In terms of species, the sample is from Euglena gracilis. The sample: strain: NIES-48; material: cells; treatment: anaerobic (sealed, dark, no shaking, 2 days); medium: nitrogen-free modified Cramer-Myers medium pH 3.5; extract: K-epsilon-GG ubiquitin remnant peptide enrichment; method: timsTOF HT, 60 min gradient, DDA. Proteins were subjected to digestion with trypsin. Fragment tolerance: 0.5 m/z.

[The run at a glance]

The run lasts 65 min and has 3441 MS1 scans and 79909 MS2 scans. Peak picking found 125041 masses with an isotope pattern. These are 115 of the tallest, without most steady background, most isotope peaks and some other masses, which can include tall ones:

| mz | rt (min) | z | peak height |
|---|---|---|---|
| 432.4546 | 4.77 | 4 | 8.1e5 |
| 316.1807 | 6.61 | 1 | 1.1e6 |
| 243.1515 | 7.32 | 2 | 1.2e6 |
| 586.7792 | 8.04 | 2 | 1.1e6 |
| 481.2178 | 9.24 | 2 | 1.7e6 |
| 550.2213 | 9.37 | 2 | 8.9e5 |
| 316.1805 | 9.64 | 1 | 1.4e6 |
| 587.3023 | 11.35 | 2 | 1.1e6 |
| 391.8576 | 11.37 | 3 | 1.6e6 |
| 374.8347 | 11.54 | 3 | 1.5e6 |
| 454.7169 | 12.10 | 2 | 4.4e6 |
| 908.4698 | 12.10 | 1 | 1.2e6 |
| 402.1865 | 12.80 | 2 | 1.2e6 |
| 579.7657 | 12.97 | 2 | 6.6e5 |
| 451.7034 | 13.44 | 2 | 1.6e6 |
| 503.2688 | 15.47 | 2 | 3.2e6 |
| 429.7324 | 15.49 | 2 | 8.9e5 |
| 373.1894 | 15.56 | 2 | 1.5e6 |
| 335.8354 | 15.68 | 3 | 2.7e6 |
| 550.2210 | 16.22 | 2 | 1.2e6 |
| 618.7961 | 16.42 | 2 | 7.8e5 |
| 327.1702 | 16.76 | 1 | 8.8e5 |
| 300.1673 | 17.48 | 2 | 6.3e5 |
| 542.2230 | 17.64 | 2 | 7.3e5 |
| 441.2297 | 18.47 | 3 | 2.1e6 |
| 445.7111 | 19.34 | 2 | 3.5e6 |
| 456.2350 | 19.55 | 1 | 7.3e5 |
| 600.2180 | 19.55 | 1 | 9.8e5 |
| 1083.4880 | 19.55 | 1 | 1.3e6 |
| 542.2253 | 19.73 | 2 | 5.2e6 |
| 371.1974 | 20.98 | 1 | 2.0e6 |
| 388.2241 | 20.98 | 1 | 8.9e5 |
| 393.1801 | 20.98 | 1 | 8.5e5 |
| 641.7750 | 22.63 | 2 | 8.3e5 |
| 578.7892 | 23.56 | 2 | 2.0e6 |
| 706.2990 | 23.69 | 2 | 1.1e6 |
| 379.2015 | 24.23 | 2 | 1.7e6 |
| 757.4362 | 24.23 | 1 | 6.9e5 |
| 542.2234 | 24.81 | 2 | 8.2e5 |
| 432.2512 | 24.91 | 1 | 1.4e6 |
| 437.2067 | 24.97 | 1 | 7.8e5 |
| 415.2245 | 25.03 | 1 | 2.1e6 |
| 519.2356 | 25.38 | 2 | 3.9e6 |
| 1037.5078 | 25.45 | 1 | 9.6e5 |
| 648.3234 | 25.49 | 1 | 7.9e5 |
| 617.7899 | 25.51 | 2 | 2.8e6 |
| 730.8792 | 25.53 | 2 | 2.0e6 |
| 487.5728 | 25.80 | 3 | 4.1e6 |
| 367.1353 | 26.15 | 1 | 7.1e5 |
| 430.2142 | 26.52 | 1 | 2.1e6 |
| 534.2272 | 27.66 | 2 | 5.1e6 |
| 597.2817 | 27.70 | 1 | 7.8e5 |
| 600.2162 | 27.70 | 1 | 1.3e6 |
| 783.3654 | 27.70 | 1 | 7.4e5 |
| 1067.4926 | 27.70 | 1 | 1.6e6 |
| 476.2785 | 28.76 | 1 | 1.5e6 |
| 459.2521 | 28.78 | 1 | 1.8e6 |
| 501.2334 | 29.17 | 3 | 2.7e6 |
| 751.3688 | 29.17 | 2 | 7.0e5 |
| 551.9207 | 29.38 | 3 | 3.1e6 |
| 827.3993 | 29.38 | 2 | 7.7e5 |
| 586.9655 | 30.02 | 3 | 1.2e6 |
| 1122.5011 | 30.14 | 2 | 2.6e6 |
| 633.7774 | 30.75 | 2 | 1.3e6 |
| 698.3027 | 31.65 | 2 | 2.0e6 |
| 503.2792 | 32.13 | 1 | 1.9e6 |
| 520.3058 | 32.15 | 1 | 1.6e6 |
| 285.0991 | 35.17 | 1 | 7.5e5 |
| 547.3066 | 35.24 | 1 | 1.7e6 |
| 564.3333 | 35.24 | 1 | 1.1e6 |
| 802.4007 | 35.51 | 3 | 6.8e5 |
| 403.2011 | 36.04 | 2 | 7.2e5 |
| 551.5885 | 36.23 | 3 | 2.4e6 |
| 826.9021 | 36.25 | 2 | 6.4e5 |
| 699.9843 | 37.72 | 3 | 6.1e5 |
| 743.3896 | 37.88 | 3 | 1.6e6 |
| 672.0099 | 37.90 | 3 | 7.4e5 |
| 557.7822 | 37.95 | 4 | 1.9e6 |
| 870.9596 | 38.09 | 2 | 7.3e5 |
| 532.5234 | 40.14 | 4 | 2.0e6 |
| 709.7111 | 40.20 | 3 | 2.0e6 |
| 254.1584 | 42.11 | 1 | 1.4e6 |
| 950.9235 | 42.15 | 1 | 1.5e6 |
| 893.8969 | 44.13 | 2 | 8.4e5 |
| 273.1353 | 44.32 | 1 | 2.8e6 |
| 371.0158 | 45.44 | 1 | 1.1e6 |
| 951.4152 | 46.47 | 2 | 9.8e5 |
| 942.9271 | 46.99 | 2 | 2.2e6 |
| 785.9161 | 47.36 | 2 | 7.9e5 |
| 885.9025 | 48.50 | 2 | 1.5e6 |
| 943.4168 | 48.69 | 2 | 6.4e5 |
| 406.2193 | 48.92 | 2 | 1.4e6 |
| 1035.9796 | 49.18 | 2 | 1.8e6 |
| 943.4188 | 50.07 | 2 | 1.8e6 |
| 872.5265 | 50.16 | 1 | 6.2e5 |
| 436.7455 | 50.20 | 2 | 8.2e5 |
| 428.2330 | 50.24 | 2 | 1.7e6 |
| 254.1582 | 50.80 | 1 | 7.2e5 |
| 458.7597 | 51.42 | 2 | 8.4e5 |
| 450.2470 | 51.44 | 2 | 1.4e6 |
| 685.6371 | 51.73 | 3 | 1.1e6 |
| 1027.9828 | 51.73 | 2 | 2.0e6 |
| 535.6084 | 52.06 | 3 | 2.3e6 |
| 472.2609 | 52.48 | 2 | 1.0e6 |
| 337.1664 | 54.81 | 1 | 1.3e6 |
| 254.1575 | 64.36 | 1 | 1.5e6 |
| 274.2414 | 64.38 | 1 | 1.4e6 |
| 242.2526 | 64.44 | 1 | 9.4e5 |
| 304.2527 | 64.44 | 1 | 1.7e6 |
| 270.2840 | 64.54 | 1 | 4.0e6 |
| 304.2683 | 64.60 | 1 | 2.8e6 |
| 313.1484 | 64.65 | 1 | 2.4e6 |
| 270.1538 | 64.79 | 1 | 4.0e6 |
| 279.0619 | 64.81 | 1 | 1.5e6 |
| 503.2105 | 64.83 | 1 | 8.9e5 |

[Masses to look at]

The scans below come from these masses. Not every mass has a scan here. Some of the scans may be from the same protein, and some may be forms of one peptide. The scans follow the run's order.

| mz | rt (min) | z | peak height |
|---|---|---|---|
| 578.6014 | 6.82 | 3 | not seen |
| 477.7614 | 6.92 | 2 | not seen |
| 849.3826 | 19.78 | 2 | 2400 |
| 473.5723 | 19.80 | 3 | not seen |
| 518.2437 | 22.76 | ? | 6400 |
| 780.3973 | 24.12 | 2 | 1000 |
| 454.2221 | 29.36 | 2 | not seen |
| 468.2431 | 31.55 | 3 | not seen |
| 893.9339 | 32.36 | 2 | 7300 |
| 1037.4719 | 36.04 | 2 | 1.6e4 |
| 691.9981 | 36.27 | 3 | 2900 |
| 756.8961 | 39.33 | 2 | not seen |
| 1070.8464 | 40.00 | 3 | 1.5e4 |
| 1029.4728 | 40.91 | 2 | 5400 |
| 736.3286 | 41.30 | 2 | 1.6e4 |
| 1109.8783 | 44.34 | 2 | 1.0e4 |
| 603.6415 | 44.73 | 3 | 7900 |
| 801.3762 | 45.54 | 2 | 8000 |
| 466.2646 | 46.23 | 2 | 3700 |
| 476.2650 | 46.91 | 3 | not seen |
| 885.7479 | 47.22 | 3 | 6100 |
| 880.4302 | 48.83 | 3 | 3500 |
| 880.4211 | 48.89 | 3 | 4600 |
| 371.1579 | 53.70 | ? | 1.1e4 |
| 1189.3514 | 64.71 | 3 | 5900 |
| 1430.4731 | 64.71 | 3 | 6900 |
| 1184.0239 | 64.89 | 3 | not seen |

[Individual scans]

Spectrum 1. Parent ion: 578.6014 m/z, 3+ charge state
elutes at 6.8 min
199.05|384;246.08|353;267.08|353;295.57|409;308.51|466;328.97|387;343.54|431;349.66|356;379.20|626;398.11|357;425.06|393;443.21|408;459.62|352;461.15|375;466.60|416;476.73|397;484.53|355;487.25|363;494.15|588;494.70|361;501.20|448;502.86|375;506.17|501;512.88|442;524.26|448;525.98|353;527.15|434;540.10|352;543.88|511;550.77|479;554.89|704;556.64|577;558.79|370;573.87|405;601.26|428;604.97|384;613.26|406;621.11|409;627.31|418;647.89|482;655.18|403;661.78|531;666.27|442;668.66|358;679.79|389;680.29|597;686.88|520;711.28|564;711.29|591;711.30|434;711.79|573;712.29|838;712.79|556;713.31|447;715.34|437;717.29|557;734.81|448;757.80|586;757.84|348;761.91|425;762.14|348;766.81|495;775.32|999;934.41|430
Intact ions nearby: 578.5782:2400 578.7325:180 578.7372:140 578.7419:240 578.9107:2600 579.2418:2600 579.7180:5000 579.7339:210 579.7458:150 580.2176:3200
Peaks accounted for: no ion series assigned
Peptide: no confident match

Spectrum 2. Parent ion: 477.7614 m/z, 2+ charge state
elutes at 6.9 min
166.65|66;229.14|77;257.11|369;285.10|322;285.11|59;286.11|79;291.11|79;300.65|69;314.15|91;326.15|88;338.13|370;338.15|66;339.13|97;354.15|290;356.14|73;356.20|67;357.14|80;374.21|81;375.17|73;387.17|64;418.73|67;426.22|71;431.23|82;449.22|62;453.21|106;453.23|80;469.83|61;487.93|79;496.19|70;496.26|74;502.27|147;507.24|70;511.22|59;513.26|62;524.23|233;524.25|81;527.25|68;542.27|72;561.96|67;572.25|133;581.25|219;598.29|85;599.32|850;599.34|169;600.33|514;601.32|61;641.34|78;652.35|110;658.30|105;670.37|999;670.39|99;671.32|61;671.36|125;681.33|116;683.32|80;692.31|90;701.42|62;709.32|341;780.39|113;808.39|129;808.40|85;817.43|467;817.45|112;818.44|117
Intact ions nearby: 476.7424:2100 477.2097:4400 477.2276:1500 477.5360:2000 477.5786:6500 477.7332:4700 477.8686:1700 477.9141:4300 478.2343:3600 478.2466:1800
Peaks accounted for: [(374.21, "y3"), (431.23, "y4"), (502.27, "y5"), (599.32, "y6"), (670.37, "y7"), (817.43, "y8"), (285.10, "b2"), (356.14, "b3"), (453.21, "b4"), (524.23, "b5"), (581.25, "b6"), (709.32, "b7"), (808.39, "b8"), (229.14, "y2-NH3"), (357.14, "y3-NH3"), (652.35, "y7-H2O"), (338.13, "b3-H2O"), (692.31, "b7-NH3"), (257.11, "a2"), (496.26, "a5"), (681.33, "a7"), (780.39, "a8")]
Peptide: HFAPAGQVK
Posterior probability: 99%
Also possible: none in contention

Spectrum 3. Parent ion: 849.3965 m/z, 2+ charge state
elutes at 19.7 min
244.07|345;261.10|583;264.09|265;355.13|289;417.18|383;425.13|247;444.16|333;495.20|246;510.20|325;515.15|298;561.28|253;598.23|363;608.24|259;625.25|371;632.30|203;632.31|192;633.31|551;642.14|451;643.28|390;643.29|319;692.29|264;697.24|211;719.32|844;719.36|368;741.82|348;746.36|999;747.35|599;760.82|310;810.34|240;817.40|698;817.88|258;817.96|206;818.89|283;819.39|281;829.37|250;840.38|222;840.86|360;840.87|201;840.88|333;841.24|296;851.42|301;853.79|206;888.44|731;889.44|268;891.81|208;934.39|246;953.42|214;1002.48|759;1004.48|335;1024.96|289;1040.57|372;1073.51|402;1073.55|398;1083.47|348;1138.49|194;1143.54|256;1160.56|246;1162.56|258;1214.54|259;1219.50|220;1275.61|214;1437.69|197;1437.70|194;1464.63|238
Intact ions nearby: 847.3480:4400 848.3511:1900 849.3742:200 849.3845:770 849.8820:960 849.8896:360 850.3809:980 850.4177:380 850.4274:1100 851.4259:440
Peaks accounted for: [(561.28, "y5"), (632.30, "y6"), (746.36, "y7"), (817.40, "y8"), (888.44, "y9"), (1002.48, "y10"), (1073.51, "y11"), (1160.56, "y12"), (1437.69, "y15"), (719.32, "y15++"), (261.10, "b2"), (625.25, "b6"), (810.34, "b8"), (1143.54, "y12-NH3"), (608.24, "b6-NH3"), (934.39, "b10-H2O"), (510.20, "a5"), (840.86, "precursor-H2O++"), (747.35, "y7 isotope"), (889.44, "y9 isotope")]
Peptide: IM[Oxidation]YGGSANAANADSLAR
Posterior probability: 99%
Also possible: none in contention

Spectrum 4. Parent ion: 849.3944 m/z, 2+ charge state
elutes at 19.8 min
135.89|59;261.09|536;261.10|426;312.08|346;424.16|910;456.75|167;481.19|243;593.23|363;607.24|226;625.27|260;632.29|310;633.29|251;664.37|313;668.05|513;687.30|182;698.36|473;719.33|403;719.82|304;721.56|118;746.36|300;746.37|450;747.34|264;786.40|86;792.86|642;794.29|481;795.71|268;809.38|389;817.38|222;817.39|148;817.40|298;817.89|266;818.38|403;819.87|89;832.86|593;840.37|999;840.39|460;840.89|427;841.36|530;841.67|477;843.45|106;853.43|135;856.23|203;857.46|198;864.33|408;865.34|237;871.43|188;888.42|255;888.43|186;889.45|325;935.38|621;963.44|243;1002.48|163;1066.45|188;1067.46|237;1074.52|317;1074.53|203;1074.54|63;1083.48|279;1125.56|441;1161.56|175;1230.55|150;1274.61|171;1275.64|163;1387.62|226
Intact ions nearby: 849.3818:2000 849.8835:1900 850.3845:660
Same precursor as scan 3 and at about the same time. Recurring here: that scan's b2, b6, y6, y7, y8, y9, y10 and y15++.
Peaks accounted for: [(632.29, "y6"), (746.37, "y7"), (817.40, "y8"), (888.42, "y9"), (1002.48, "y10"), (1274.61, "y14"), (719.33, "y15++"), (792.86, "y16++"), (261.09, "b2"), (424.16, "b3"), (481.19, "b4"), (625.27, "b6"), (1066.45, "b11"), (871.43, "y9-NH3"), (607.24, "b6-H2O"), (840.37, "precursor-H2O++"), (135.89, "imm(Y)"), (747.34, "y7 isotope"), (1275.64, "y14 isotope")]
Peptide: IM[Oxidation]YGGSANAANADSLAR
Posterior probability: 99%
Also possible: none in contention

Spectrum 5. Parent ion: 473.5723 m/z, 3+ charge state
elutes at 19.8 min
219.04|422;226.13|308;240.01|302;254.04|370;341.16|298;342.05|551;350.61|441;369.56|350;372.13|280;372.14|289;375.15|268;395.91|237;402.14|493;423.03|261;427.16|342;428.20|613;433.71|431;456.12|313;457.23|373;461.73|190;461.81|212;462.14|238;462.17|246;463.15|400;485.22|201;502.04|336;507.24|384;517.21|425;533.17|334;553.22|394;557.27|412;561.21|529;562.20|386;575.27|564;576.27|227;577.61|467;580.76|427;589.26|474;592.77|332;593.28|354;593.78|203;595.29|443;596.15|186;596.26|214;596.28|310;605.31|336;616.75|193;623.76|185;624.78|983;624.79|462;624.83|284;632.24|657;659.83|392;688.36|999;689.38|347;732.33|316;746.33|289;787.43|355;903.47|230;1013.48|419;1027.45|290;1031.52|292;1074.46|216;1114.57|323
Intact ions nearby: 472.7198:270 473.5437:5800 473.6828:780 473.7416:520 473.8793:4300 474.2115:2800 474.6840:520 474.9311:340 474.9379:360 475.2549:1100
Peaks accounted for: [(341.16, "y3"), (428.20, "y4"), (575.27, "y5"), (688.36, "y6"), (787.43, "y7"), (589.26, "y10++"), (624.78, "y11++"), (517.21, "b5"), (632.24, "b6"), (423.03, "b8++"), (372.14, "b4-NH3"), (576.27, "y5 isotope"), (689.38, "y6 isotope")]
Peptide: AVAM[Oxidation]QDVLFSHGK
Posterior probability: 99%
Also possible: none in contention

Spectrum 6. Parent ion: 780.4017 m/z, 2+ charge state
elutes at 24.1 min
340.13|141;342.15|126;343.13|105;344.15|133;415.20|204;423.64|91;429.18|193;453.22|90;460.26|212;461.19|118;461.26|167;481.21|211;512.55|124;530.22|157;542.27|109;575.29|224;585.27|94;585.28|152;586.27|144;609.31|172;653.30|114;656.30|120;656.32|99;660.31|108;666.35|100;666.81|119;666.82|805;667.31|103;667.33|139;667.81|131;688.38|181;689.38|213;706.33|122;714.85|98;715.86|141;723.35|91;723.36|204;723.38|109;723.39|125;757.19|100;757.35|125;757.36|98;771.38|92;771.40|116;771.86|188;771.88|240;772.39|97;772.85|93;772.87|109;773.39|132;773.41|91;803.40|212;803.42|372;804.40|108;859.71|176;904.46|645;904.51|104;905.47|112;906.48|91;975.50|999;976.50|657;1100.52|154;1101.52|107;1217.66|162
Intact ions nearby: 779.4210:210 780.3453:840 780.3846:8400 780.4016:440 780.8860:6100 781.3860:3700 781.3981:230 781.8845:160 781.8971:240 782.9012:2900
Peaks accounted for: [(460.26, "y4"), (575.29, "y5"), (688.38, "y6"), (803.42, "y7"), (904.46, "y8"), (975.50, "y9"), (1217.66, "y10"), (609.31, "y10++"), (666.82, "y11++"), (723.36, "y12++"), (343.13, "b3"), (585.28, "b4"), (656.30, "b5"), (757.35, "b6"), (1100.52, "b9"), (771.40, "precursor-H2O++"), (804.40, "y7 isotope"), (976.50, "y9 isotope"), (1101.52, "b9 isotope")]
Peptide: NIDK[GG]ATDLDSVVR
Posterior probability: 99%
Also possible: none in contention

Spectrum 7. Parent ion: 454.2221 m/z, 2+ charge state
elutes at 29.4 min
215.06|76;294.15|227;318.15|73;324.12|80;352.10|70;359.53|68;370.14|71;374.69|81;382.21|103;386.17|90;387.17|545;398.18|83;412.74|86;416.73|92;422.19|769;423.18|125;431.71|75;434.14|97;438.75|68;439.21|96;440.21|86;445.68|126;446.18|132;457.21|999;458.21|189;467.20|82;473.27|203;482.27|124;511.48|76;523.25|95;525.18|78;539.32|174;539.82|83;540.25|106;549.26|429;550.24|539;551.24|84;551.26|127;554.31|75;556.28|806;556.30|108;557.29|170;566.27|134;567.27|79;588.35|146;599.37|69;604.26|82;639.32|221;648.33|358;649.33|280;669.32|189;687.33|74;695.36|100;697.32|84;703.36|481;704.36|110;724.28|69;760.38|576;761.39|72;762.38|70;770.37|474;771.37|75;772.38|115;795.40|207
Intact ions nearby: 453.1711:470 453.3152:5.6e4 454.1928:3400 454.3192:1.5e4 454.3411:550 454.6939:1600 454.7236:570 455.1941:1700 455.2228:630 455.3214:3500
Peaks accounted for: [(294.15, "y2"), (457.21, "y3"), (556.28, "y4"), (703.36, "y5"), (760.38, "y6"), (352.10, "b3"), (439.21, "y3-H2O"), (324.12, "a3"), (458.21, "y3 isotope"), (704.36, "y5 isotope")]
Peptide: M[Oxidation]GFVYFK
Posterior probability: 99%
Also possible: none in contention

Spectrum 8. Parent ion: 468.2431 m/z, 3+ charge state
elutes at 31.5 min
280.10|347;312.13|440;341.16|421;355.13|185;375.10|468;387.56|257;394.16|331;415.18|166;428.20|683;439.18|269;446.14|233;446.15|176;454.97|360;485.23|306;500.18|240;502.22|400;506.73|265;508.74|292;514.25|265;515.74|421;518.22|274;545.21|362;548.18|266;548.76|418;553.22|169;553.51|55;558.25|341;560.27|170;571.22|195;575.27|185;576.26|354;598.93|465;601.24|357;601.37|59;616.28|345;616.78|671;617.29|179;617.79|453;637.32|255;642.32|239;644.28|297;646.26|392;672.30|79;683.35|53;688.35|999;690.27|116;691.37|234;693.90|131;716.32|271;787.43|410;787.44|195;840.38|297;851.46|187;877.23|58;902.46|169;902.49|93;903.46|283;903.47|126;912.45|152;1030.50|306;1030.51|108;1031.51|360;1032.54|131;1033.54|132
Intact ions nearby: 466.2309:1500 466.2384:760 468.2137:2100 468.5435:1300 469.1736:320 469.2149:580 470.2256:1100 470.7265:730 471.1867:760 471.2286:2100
Compared with scan 5, this peptide measures about 15.99 Da lighter. The peaks in common include scan 5's y3, y4, y5, y6 and y7. Shifted by that mass, divided by the ion's charge: that scan's b6 to 616.28, b8++ to 415.18, y11++ to 616.78.
Peaks accounted for: [(341.16, "y3"), (428.20, "y4"), (575.27, "y5"), (688.35, "y6"), (787.43, "y7"), (394.16, "y7++"), (902.46, "y8"), (1030.50, "y9"), (515.74, "y9++"), (616.78, "y11++"), (616.28, "b6"), (415.18, "b8++"), (355.13, "b4-H2O")]
Peptide: AVAMQDVLFSHGK
Posterior probability: 99%
Also possible: none in contention

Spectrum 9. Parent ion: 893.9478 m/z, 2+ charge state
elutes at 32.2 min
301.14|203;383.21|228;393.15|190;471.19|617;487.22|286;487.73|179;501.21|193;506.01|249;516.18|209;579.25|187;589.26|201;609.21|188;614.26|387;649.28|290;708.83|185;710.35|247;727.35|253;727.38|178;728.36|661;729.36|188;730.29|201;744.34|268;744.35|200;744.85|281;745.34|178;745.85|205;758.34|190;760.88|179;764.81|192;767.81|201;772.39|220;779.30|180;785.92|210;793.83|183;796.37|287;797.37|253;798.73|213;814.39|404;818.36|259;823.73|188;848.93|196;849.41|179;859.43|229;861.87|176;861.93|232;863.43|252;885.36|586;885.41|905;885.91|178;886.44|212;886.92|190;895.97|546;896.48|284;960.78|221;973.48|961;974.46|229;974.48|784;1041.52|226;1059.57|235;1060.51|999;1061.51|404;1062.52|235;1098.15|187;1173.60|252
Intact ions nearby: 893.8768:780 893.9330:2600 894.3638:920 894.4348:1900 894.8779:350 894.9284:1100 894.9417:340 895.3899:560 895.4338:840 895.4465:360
Peaks accounted for: [(649.28, "y5"), (973.48, "y8"), (487.22, "y8++"), (1060.51, "y9"), (1173.60, "y10"), (708.83, "y12++"), (744.34, "y13++"), (614.26, "b5"), (727.35, "b6"), (814.39, "b7"), (859.43, "y7-NH3"), (710.35, "b6-NH3"), (796.37, "b7-H2O"), (885.41, "precursor-H2O++"), (974.46, "y8 isotope"), (1061.51, "y9 isotope")]
Peptide: WLAENISPQVAQQM[Oxidation]R
Posterior probability: 90%
Also possible: none in contention

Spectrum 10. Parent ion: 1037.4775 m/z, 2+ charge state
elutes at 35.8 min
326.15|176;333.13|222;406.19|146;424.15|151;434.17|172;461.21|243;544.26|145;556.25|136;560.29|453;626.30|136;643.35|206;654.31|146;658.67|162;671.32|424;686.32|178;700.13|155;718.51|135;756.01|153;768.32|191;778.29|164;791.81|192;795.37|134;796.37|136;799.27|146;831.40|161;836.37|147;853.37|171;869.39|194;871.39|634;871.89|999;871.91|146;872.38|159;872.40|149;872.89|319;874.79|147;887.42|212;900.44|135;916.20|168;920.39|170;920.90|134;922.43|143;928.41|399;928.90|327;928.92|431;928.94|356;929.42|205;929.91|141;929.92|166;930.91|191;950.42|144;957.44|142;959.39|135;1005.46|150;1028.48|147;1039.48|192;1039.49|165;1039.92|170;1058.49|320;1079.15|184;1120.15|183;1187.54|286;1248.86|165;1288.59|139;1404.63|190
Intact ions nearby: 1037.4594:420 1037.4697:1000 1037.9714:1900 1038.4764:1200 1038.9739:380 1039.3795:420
Peaks accounted for: [(461.21, "y4"), (560.29, "y5"), (957.44, "y8"), (1058.49, "y9"), (1187.54, "y10"), (871.89, "y15++"), (928.92, "y16++"), (333.13, "b3"), (671.32, "b6"), (887.42, "b8"), (654.31, "b6-NH3"), (869.39, "b8-H2O"), (643.35, "a6"), (1028.48, "precursor-H2O++")]
Peptide: AFNPLQSEETYSM[Oxidation]VTANR
Posterior probability: 99%
Also possible: none in contention

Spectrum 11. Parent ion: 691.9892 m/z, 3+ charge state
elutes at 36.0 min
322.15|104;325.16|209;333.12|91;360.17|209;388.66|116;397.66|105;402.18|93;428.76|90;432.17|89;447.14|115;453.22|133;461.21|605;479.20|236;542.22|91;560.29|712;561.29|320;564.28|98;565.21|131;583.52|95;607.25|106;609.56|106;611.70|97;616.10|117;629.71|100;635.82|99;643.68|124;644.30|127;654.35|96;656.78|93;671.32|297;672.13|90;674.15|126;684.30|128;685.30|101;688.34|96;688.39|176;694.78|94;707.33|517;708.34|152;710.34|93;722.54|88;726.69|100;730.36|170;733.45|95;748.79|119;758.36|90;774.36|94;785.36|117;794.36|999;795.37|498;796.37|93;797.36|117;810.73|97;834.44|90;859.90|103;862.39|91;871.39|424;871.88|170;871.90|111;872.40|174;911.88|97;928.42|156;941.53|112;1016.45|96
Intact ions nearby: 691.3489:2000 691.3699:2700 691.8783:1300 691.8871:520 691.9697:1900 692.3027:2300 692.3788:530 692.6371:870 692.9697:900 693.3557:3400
The same neutral mass as scan 10, in a different charge state and at about the same time. Recurring here: that scan's b3, b6, y4 and y5.
Peaks accounted for: [(360.17, "y3"), (461.21, "y4"), (560.29, "y5"), (707.33, "y6"), (794.36, "y7"), (871.39, "y15++"), (928.42, "y16++"), (333.12, "b3"), (671.32, "b6"), (758.36, "b7"), (1016.45, "b9"), (684.30, "b12++"), (402.18, "a4"), (730.36, "a7"), (561.29, "y5 isotope"), (672.13, "b6 isotope"), (708.34, "y6 isotope"), (795.37, "y7 isotope")]
Peptide: AFNPLQSEETYSM[Oxidation]VTANR
Posterior probability: 99%
Also possible: none in contention

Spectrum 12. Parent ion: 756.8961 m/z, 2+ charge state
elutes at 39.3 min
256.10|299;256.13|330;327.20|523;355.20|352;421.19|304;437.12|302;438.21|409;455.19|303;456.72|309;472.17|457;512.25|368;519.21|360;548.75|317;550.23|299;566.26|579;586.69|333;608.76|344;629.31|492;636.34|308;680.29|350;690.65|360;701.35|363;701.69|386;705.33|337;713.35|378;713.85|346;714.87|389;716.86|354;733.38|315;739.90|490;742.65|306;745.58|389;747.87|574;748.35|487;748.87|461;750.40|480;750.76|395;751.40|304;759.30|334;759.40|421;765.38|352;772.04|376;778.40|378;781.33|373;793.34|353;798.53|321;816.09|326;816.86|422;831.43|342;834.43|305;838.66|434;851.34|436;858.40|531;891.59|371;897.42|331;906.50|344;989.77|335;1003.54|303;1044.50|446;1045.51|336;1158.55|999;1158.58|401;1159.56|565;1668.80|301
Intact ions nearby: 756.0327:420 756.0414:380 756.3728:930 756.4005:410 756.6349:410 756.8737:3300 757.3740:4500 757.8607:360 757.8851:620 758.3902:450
Peaks accounted for: [(438.21, "y3"), (566.26, "y4"), (750.40, "y6"), (897.42, "y7"), (1044.50, "y8"), (1158.55, "y9"), (629.31, "y10++"), (256.13, "b3"), (355.20, "b4"), (858.40, "b8-H2O"), (747.87, "precursor-H2O++"), (1045.51, "y8 isotope")]
Peptide: AALVNFM[Oxidation]LAQQYK
Posterior probability: 99%
Also possible: none in contention

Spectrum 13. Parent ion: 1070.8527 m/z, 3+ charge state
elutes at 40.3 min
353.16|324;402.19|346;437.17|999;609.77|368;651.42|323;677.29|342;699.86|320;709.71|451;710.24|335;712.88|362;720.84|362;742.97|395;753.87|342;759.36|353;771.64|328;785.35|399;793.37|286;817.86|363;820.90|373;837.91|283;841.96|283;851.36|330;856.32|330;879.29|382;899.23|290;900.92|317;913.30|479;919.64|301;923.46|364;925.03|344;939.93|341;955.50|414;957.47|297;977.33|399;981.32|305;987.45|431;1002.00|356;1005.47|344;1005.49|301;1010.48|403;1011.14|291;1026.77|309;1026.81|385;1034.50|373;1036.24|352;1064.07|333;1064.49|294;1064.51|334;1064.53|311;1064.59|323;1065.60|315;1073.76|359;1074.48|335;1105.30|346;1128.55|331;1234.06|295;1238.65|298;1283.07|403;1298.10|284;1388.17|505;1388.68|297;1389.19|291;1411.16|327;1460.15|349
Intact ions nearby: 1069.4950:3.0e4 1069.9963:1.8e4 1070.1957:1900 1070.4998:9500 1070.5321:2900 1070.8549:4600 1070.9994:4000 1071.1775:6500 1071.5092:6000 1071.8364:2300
Peaks accounted for: [(785.35, "y7"), (793.37, "y13++"), (851.36, "y14++"), (771.64, "b19+++"), (841.96, "b15++ or y14-H2O++"), (899.23, "y8 or y15++")]
Peptide: DAVEPVMTFFYIPDGHLK[GG]HNHLSAMAR
Posterior probability: 50%
Also possible: none in contention

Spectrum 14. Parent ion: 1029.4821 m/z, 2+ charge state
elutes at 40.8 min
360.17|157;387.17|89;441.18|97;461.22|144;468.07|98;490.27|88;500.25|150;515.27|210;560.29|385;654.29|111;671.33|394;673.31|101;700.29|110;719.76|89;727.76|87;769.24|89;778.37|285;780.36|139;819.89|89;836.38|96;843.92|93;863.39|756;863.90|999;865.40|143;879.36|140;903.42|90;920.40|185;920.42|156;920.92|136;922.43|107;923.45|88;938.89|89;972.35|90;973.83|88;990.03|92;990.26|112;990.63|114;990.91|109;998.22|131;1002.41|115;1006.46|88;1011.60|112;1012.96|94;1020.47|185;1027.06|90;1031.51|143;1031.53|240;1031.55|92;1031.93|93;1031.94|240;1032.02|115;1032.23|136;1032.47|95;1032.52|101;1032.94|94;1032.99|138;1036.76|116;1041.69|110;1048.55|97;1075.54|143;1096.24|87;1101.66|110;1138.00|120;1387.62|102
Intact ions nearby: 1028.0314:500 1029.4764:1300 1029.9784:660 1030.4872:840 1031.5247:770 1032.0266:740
Against scan 10, this peptide measures about 15.99 Da lighter. Recurring here: that scan's b6, y4 and y5. Shifted by that mass, divided by the ion's charge: scan 10's y15++ to 863.90.
Peaks accounted for: [(360.17, "y3"), (461.22, "y4"), (560.29, "y5"), (778.37, "y7"), (1387.62, "y12"), (863.90, "y15++"), (920.40, "y16++"), (671.33, "b6"), (673.31, "y6-H2O"), (654.29, "b6-NH3"), (515.27, "a5"), (1020.47, "precursor-H2O++")]
Peptide: AFNPLQSEETYSMVTANR
Posterior probability: 90%
Also possible: none in contention

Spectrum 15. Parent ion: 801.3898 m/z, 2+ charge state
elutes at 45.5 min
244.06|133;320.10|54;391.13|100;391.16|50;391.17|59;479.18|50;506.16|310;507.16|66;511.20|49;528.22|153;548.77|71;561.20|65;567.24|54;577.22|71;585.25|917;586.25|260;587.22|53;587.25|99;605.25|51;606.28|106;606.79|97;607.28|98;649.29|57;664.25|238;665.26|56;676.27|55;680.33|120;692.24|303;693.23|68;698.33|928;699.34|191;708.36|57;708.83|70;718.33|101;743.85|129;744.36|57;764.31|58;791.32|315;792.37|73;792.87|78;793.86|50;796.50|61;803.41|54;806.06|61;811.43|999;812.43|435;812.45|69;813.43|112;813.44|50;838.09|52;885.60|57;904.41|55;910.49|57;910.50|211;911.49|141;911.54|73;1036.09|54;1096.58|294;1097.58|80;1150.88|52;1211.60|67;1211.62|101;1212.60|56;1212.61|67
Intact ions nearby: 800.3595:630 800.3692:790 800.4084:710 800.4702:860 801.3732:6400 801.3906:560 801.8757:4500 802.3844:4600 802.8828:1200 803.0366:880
Peaks accounted for: [(528.22, "y4"), (585.25, "y5"), (698.33, "y6"), (811.43, "y7"), (910.50, "y8"), (1096.58, "y9"), (548.77, "y9++"), (1211.62, "y10"), (708.36, "y12++"), (743.85, "y13++"), (244.06, "b3"), (506.16, "b5"), (692.24, "b6"), (791.32, "b7"), (904.41, "b8"), (511.20, "y4-NH3"), (567.24, "y5-H2O"), (664.25, "a6"), (391.13, "y3 or b4"), (606.28, "y10++ or b11++"), (680.33, "y6-H2O or y11++"), (507.16, "b5 isotope"), (586.25, "y5 isotope"), (693.23, "b6 isotope"), (699.34, "y6 isotope"), (812.43, "y7 isotope"), (911.49, "y8 isotope"), (1097.58, "y9 isotope"), (1212.60, "y10 isotope")]
Peptide: DAGFDWVILGHSER
Posterior probability: 99%
Also possible: none in contention

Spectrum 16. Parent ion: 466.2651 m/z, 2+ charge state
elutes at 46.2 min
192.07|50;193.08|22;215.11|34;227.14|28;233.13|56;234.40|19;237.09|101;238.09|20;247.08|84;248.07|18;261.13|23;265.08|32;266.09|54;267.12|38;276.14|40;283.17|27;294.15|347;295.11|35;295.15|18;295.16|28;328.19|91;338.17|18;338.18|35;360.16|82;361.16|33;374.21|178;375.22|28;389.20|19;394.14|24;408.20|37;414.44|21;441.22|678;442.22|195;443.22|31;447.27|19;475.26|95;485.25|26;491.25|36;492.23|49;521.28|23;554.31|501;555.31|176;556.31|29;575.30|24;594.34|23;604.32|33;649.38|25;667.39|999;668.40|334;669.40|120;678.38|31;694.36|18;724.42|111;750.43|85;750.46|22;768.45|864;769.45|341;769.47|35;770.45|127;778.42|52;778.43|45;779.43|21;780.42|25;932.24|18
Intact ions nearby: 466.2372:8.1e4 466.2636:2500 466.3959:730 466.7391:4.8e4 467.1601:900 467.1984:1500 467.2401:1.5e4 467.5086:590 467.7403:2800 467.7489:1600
Peaks accounted for: [(294.15, "y2"), (441.22, "y3"), (554.31, "y4"), (667.39, "y5"), (768.45, "y6"), (265.08, "b2"), (491.25, "b4"), (276.14, "y2-H2O"), (649.38, "y5-H2O"), (750.43, "y6-H2O"), (247.08, "b2-H2O"), (360.16, "b3-H2O"), (237.09, "a2"), (442.22, "y3 isotope"), (555.31, "y4 isotope"), (668.40, "y5 isotope"), (769.45, "y6 isotope")]
Peptide: YTLIFFK
Posterior probability: 99%
Also possible: none in contention

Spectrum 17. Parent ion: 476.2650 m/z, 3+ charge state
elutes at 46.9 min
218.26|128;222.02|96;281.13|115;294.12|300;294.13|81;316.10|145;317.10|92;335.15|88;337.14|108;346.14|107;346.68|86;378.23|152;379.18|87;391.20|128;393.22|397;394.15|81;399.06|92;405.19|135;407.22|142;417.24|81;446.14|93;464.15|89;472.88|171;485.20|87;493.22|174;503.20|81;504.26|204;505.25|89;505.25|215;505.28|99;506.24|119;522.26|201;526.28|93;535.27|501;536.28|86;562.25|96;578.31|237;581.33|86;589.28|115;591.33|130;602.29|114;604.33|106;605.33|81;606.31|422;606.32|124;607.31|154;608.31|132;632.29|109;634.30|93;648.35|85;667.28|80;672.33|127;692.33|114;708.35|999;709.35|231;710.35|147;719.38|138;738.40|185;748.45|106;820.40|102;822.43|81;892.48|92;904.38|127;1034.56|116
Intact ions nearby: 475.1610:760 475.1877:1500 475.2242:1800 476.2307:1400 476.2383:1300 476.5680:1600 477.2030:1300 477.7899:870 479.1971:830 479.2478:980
Peaks accounted for: [(393.22, "y3"), (522.26, "y4"), (708.35, "y5"), (892.48, "y7"), (294.12, "b3"), (407.22, "b4"), (535.27, "b5"), (606.31, "b6"), (719.38, "b7"), (1034.56, "b9"), (591.33, "b10++"), (504.26, "y4-H2O"), (505.25, "y4-NH3"), (394.15, "y3 isotope"), (536.28, "b5 isotope"), (709.35, "y5 isotope")]
Peptide: GVHIQALWEFVK
Posterior probability: 98%
Also possible: none in contention

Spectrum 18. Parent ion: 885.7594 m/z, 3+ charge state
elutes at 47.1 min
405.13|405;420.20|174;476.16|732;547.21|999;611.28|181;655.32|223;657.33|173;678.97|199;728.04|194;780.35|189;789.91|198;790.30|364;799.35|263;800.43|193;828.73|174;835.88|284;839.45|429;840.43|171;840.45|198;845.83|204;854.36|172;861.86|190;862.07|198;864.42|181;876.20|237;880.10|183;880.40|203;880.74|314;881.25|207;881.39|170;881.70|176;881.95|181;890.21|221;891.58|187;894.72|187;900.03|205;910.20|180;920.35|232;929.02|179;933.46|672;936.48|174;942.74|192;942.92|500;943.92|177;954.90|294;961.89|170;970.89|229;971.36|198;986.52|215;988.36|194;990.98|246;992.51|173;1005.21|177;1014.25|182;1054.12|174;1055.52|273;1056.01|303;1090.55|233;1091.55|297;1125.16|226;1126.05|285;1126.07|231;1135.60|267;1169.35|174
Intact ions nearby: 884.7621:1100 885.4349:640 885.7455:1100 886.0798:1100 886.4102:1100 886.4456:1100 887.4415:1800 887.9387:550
Peaks accounted for: [(839.45, "y7"), (986.52, "y8"), (933.46, "y15++"), (990.98, "y16++"), (1055.52, "y17++"), (1090.55, "y18++"), (1126.05, "y19++"), (405.13, "b3"), (476.16, "b4"), (547.21, "b5"), (790.30, "b7"), (840.43, "y7 isotope")]
Peptide: AWM[Oxidation]AAQDQPHEQFIFPEEVLPR
Posterior probability: 90%
Also possible: none in contention

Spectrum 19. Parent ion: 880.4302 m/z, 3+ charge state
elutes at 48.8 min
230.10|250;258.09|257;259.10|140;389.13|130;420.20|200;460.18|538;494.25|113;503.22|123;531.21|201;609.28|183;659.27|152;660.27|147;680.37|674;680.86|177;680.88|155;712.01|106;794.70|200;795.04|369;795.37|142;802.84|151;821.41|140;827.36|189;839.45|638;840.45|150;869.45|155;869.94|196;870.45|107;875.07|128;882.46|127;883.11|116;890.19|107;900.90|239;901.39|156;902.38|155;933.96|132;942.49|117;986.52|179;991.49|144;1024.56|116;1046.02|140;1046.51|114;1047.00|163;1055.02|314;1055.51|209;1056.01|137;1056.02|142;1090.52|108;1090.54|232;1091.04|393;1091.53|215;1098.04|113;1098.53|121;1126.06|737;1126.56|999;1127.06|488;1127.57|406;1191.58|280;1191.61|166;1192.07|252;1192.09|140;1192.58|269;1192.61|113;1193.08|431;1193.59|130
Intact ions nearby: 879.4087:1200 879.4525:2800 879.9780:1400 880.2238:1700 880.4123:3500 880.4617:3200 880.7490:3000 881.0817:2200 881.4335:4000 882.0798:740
Relative to scan 18, this peptide measures about 15.99 Da lighter. The peaks in common include scan 18's y7, y8, y15++ and y18++. Shifted by that mass: that scan's b3 to 389.13, b4 to 460.18, b5 to 531.21.
Peaks accounted for: [(839.45, "y7"), (420.20, "y7++"), (986.52, "y8"), (869.94, "y14++"), (933.96, "y15++"), (991.49, "y16++"), (1055.02, "y17++"), (1091.04, "y18++"), (1126.56, "y19++"), (1191.58, "y20++"), (795.04, "y20+++"), (258.09, "b2"), (389.13, "b3"), (460.18, "b4"), (531.21, "b5"), (659.27, "b6"), (827.36, "b14++"), (900.90, "b15++"), (230.10, "a2"), (821.41, "y7-H2O or y13++"), (840.45, "y7 isotope")]
Peptide: AWMAAQDQPHEQFIFPEEVLPR
Posterior probability: 99%
Also possible: none in contention

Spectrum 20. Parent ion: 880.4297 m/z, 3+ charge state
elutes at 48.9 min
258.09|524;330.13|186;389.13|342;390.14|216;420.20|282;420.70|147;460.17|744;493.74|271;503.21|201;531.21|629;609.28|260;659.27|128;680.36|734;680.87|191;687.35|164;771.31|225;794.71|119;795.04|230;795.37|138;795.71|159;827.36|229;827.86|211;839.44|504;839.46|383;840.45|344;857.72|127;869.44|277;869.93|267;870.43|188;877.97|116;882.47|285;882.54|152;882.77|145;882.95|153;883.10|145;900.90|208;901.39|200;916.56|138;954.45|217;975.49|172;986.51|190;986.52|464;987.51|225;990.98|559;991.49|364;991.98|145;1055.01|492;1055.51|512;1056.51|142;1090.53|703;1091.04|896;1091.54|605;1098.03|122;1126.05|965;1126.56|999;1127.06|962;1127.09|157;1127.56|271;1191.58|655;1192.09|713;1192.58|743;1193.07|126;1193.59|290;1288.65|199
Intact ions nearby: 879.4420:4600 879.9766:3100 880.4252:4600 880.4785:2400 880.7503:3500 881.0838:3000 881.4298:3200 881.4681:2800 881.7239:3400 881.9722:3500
Same precursor as scan 19 and at about the same time. Shared peaks include scan 19's y7, y7++, y8, y17++, y18++, y19++, y20++ and y20+++.
Peaks accounted for: [(839.44, "y7"), (420.20, "y7++"), (986.52, "y8"), (493.74, "y8++"), (869.44, "y14++"), (990.98, "y16++"), (1055.51, "y17++"), (1091.04, "y18++"), (1126.56, "y19++"), (1191.58, "y20++"), (795.04, "y20+++"), (258.09, "b2"), (389.13, "b3"), (460.17, "b4"), (531.21, "b5"), (659.27, "b6"), (771.31, "b13++"), (827.36, "b14++"), (900.90, "b15++"), (503.21, "a5"), (987.51, "y8 isotope")]
Peptide: AWMAAQDQPHEQFIFPEEVLPR
Posterior probability: 90%
Also possible: none in contention

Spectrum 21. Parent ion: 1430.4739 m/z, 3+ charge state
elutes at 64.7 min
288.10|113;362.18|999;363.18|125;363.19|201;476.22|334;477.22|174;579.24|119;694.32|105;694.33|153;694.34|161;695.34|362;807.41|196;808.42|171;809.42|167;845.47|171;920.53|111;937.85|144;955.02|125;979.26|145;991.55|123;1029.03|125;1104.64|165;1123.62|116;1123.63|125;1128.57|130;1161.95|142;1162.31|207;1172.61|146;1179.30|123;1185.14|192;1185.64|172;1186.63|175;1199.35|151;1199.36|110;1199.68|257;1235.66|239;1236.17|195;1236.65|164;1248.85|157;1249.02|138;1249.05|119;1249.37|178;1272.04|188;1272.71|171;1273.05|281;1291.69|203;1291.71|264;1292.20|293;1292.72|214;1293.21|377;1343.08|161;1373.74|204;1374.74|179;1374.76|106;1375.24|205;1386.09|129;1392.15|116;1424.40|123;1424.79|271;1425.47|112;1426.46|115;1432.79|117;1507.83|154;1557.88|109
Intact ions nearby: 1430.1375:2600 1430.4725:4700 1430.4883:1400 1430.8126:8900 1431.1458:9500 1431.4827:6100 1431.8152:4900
Peaks accounted for: [(362.18, "y3"), (476.22, "y4"), (694.34, "y6"), (807.41, "y7"), (920.53, "y8"), (991.55, "y9"), (1104.64, "y10"), (1128.57, "b21++"), (1185.14, "b22++"), (1235.66, "b23++"), (1292.20, "b24++"), (1557.88, "b29++"), (1161.95, "b33+++"), (1199.68, "b34+++"), (1373.74, "y13 or b25++"), (1424.79, "precursor-H2O+++"), (363.18, "y3 isotope")]
Peptide: QPEAEGKIRGTLLLSLAFMEALTIYGLVVALAIIFANPFV
Posterior probability: 90%
Also possible: none in contention

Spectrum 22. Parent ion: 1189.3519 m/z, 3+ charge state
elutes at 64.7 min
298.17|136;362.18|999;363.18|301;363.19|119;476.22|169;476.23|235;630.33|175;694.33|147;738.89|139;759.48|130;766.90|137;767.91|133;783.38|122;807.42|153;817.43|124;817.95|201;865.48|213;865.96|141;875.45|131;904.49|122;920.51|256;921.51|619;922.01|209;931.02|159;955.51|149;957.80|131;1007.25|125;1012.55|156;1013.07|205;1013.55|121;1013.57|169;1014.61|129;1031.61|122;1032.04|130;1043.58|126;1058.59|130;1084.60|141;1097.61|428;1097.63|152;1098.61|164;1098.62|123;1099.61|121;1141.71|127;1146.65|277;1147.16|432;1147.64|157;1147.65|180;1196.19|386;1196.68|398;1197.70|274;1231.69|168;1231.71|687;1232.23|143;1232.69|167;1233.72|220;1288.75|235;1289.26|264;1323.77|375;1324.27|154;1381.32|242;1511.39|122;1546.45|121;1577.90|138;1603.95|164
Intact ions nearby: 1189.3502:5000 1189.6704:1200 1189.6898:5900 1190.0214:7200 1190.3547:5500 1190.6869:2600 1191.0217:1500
Relative to scan 21, this peptide measures about 723.37 Da lighter. The peaks in common include that scan's y3, y4, y6, y7 and y8. Shifted by that mass, divided by the ion's charge: that scan's b21++ to 766.90 (b14++ here), b29++ to 1196.68 (b22++ here).
Peaks accounted for: [(362.18, "y3"), (476.23, "y4"), (694.33, "y6"), (807.42, "y7"), (920.51, "y8"), (766.90, "b14++"), (931.02, "b17++"), (1012.55, "b18++"), (1097.61, "b20++"), (1146.65, "b21++"), (1196.68, "b22++"), (1231.71, "b23++"), (1323.77, "b25++"), (921.51, "b17-H2O++"), (1031.61, "b19-H2O++"), (363.18, "y3 isotope")]
Peptide: IRGTLLLSLAFM[Oxidation]EALTIYGLVVALAIIFANPFV
Posterior probability: 90%
Also possible: none in contention

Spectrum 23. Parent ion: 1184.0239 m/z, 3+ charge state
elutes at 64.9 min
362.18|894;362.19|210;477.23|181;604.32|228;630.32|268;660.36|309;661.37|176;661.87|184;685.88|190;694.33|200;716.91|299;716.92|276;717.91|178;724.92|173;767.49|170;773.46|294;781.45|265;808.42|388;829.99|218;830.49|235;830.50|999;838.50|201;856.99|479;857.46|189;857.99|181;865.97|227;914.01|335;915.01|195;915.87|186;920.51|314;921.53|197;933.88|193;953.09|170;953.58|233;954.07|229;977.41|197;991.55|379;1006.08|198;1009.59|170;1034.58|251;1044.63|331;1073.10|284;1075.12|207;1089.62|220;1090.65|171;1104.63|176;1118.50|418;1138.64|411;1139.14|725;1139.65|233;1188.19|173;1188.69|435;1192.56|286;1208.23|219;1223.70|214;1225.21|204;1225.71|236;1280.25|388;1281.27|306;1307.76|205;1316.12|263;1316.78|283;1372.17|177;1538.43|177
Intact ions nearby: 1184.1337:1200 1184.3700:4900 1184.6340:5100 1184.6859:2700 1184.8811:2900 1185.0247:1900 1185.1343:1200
Relative to scan 22, this peptide measures about 15.98 Da lighter. Recurring here: that scan's y3, y6 and y8. Shifted by that mass, divided by the ion's charge: scan 22's b20++ to 1089.62, b21++ to 1139.14, b22++ to 1188.69, b23++ to 1223.70, b25++ to 1316.12.
Peaks accounted for: [(362.18, "y3"), (694.33, "y6"), (920.51, "y8"), (991.55, "y9"), (1104.63, "y10"), (767.49, "b7"), (1316.78, "b12"), (865.97, "b16++"), (1089.62, "b20++"), (1139.14, "b21++"), (1188.69, "b22++"), (1223.70, "b23++"), (1280.25, "b24++"), (1316.12, "b25++"), (1372.17, "b26++"), (856.99, "b16-H2O++"), (921.53, "y8 isotope")]
Peptide: IRGTLLLSLAFMEALTIYGLVVALAIIFANPFV
Posterior probability: 90%
Also possible: none in contention

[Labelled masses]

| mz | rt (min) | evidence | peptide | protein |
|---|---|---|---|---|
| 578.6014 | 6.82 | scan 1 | no label | - |
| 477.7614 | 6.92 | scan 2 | HFAPAGQVK | 40S small subunit ribosomal protein Eug1 (A0A7L5NZU5) |
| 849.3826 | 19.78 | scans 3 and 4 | IM[Oxidation]YGGSANAANADSLAR | TIM |
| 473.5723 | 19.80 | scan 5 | AVAM[Oxidation]QDVLFSHGK | 40S small subunit ribosomal protein Eug1 (A0A7L5NZU5) |
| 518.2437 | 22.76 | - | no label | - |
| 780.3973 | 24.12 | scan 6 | NIDK[GG]ATDLDSVVR | glutamate--tRNA ligase (A0A1L3A3A3) |
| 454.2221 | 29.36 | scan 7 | M[Oxidation]GFVYFK | 40S small subunit ribosomal protein Eug1 (A0A7L5NZU5) |
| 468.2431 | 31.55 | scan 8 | AVAMQDVLFSHGK | 40S small subunit ribosomal protein Eug1 (A0A7L5NZU5) |
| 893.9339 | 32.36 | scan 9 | WLAENISPQVAQQM[Oxidation]R | TIM |
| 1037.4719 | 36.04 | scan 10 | AFNPLQSEETYSM[Oxidation]VTANR | psbD |
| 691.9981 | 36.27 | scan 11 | AFNPLQSEETYSM[Oxidation]VTANR | psbD |
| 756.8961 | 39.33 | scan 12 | AALVNFM[Oxidation]LAQQYK | glutamate--tRNA ligase (A0A1L3A3A3) |
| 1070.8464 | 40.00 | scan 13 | DAVEPVMTFFYIPDGHLK[GG]HNHLSAMAR (only a guess) | glutamate--tRNA ligase (A0A1L3A3A3), if the peptide is right |
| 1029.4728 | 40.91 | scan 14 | AFNPLQSEETYSMVTANR | psbD |
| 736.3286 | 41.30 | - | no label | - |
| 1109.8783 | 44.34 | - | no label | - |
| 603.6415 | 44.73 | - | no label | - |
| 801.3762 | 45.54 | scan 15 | DAGFDWVILGHSER | TIM |
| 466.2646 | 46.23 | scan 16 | YTLIFFK | 40S small subunit ribosomal protein Eug1 (A0A7L5NZU5) |
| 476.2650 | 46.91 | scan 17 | GVHIQALWEFVK | glutamate--tRNA ligase (A0A1L3A3A3) |
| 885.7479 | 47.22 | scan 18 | AWM[Oxidation]AAQDQPHEQFIFPEEVLPR | psbD |
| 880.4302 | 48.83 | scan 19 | AWMAAQDQPHEQFIFPEEVLPR | psbD |
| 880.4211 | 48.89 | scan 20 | AWMAAQDQPHEQFIFPEEVLPR | psbD |
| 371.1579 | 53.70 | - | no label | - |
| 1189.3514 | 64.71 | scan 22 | IRGTLLLSLAFM[Oxidation]EALTIYGLVVALAIIFANPFV | atpH |
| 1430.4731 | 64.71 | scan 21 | QPEAEGKIRGTLLLSLAFMEALTIYGLVVALAIIFANPFV | atpH |
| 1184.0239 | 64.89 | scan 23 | IRGTLLLSLAFMEALTIYGLVVALAIIFANPFV | atpH |

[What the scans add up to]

- Scans 2, 5, 7, 8 and 16: 4 peptides of 40S small subunit ribosomal protein Eug1 (A0A7L5NZU5, Euglena gracilis). These scans cover residues 88-94, 153-161, 171-177 and 185-197 of its 295 residues.
- Scans 3, 4, 9 and 15: 3 peptides of Triosephosphate isomerase (TIM, Q6VEG5, Euglena gracilis). These scans cover residues 188-201 and 296-327 of its 357 residues.
- Scans 6, 12 and 17: 3 peptides of glutamate--tRNA ligase (A0A1L3A3A3, Euglena gracilis). These scans cover residues 34-46, 283-294 and 450-462 of its 545 residues. Scan 13 may belong here too.
- Scans 10, 11, 14, 18, 19 and 20: 2 peptides of Photosystem II D2 protein (psbD, P31557, Euglena gracilis). These scans cover residues 234-251 and 327-348 of its 352 residues.
- Scans 21, 22 and 23: 2 peptides of ATP synthase subunit c, chloroplastic (atpH, P10603, Euglena gracilis). These scans cover residues 42-81 of its 81 residues.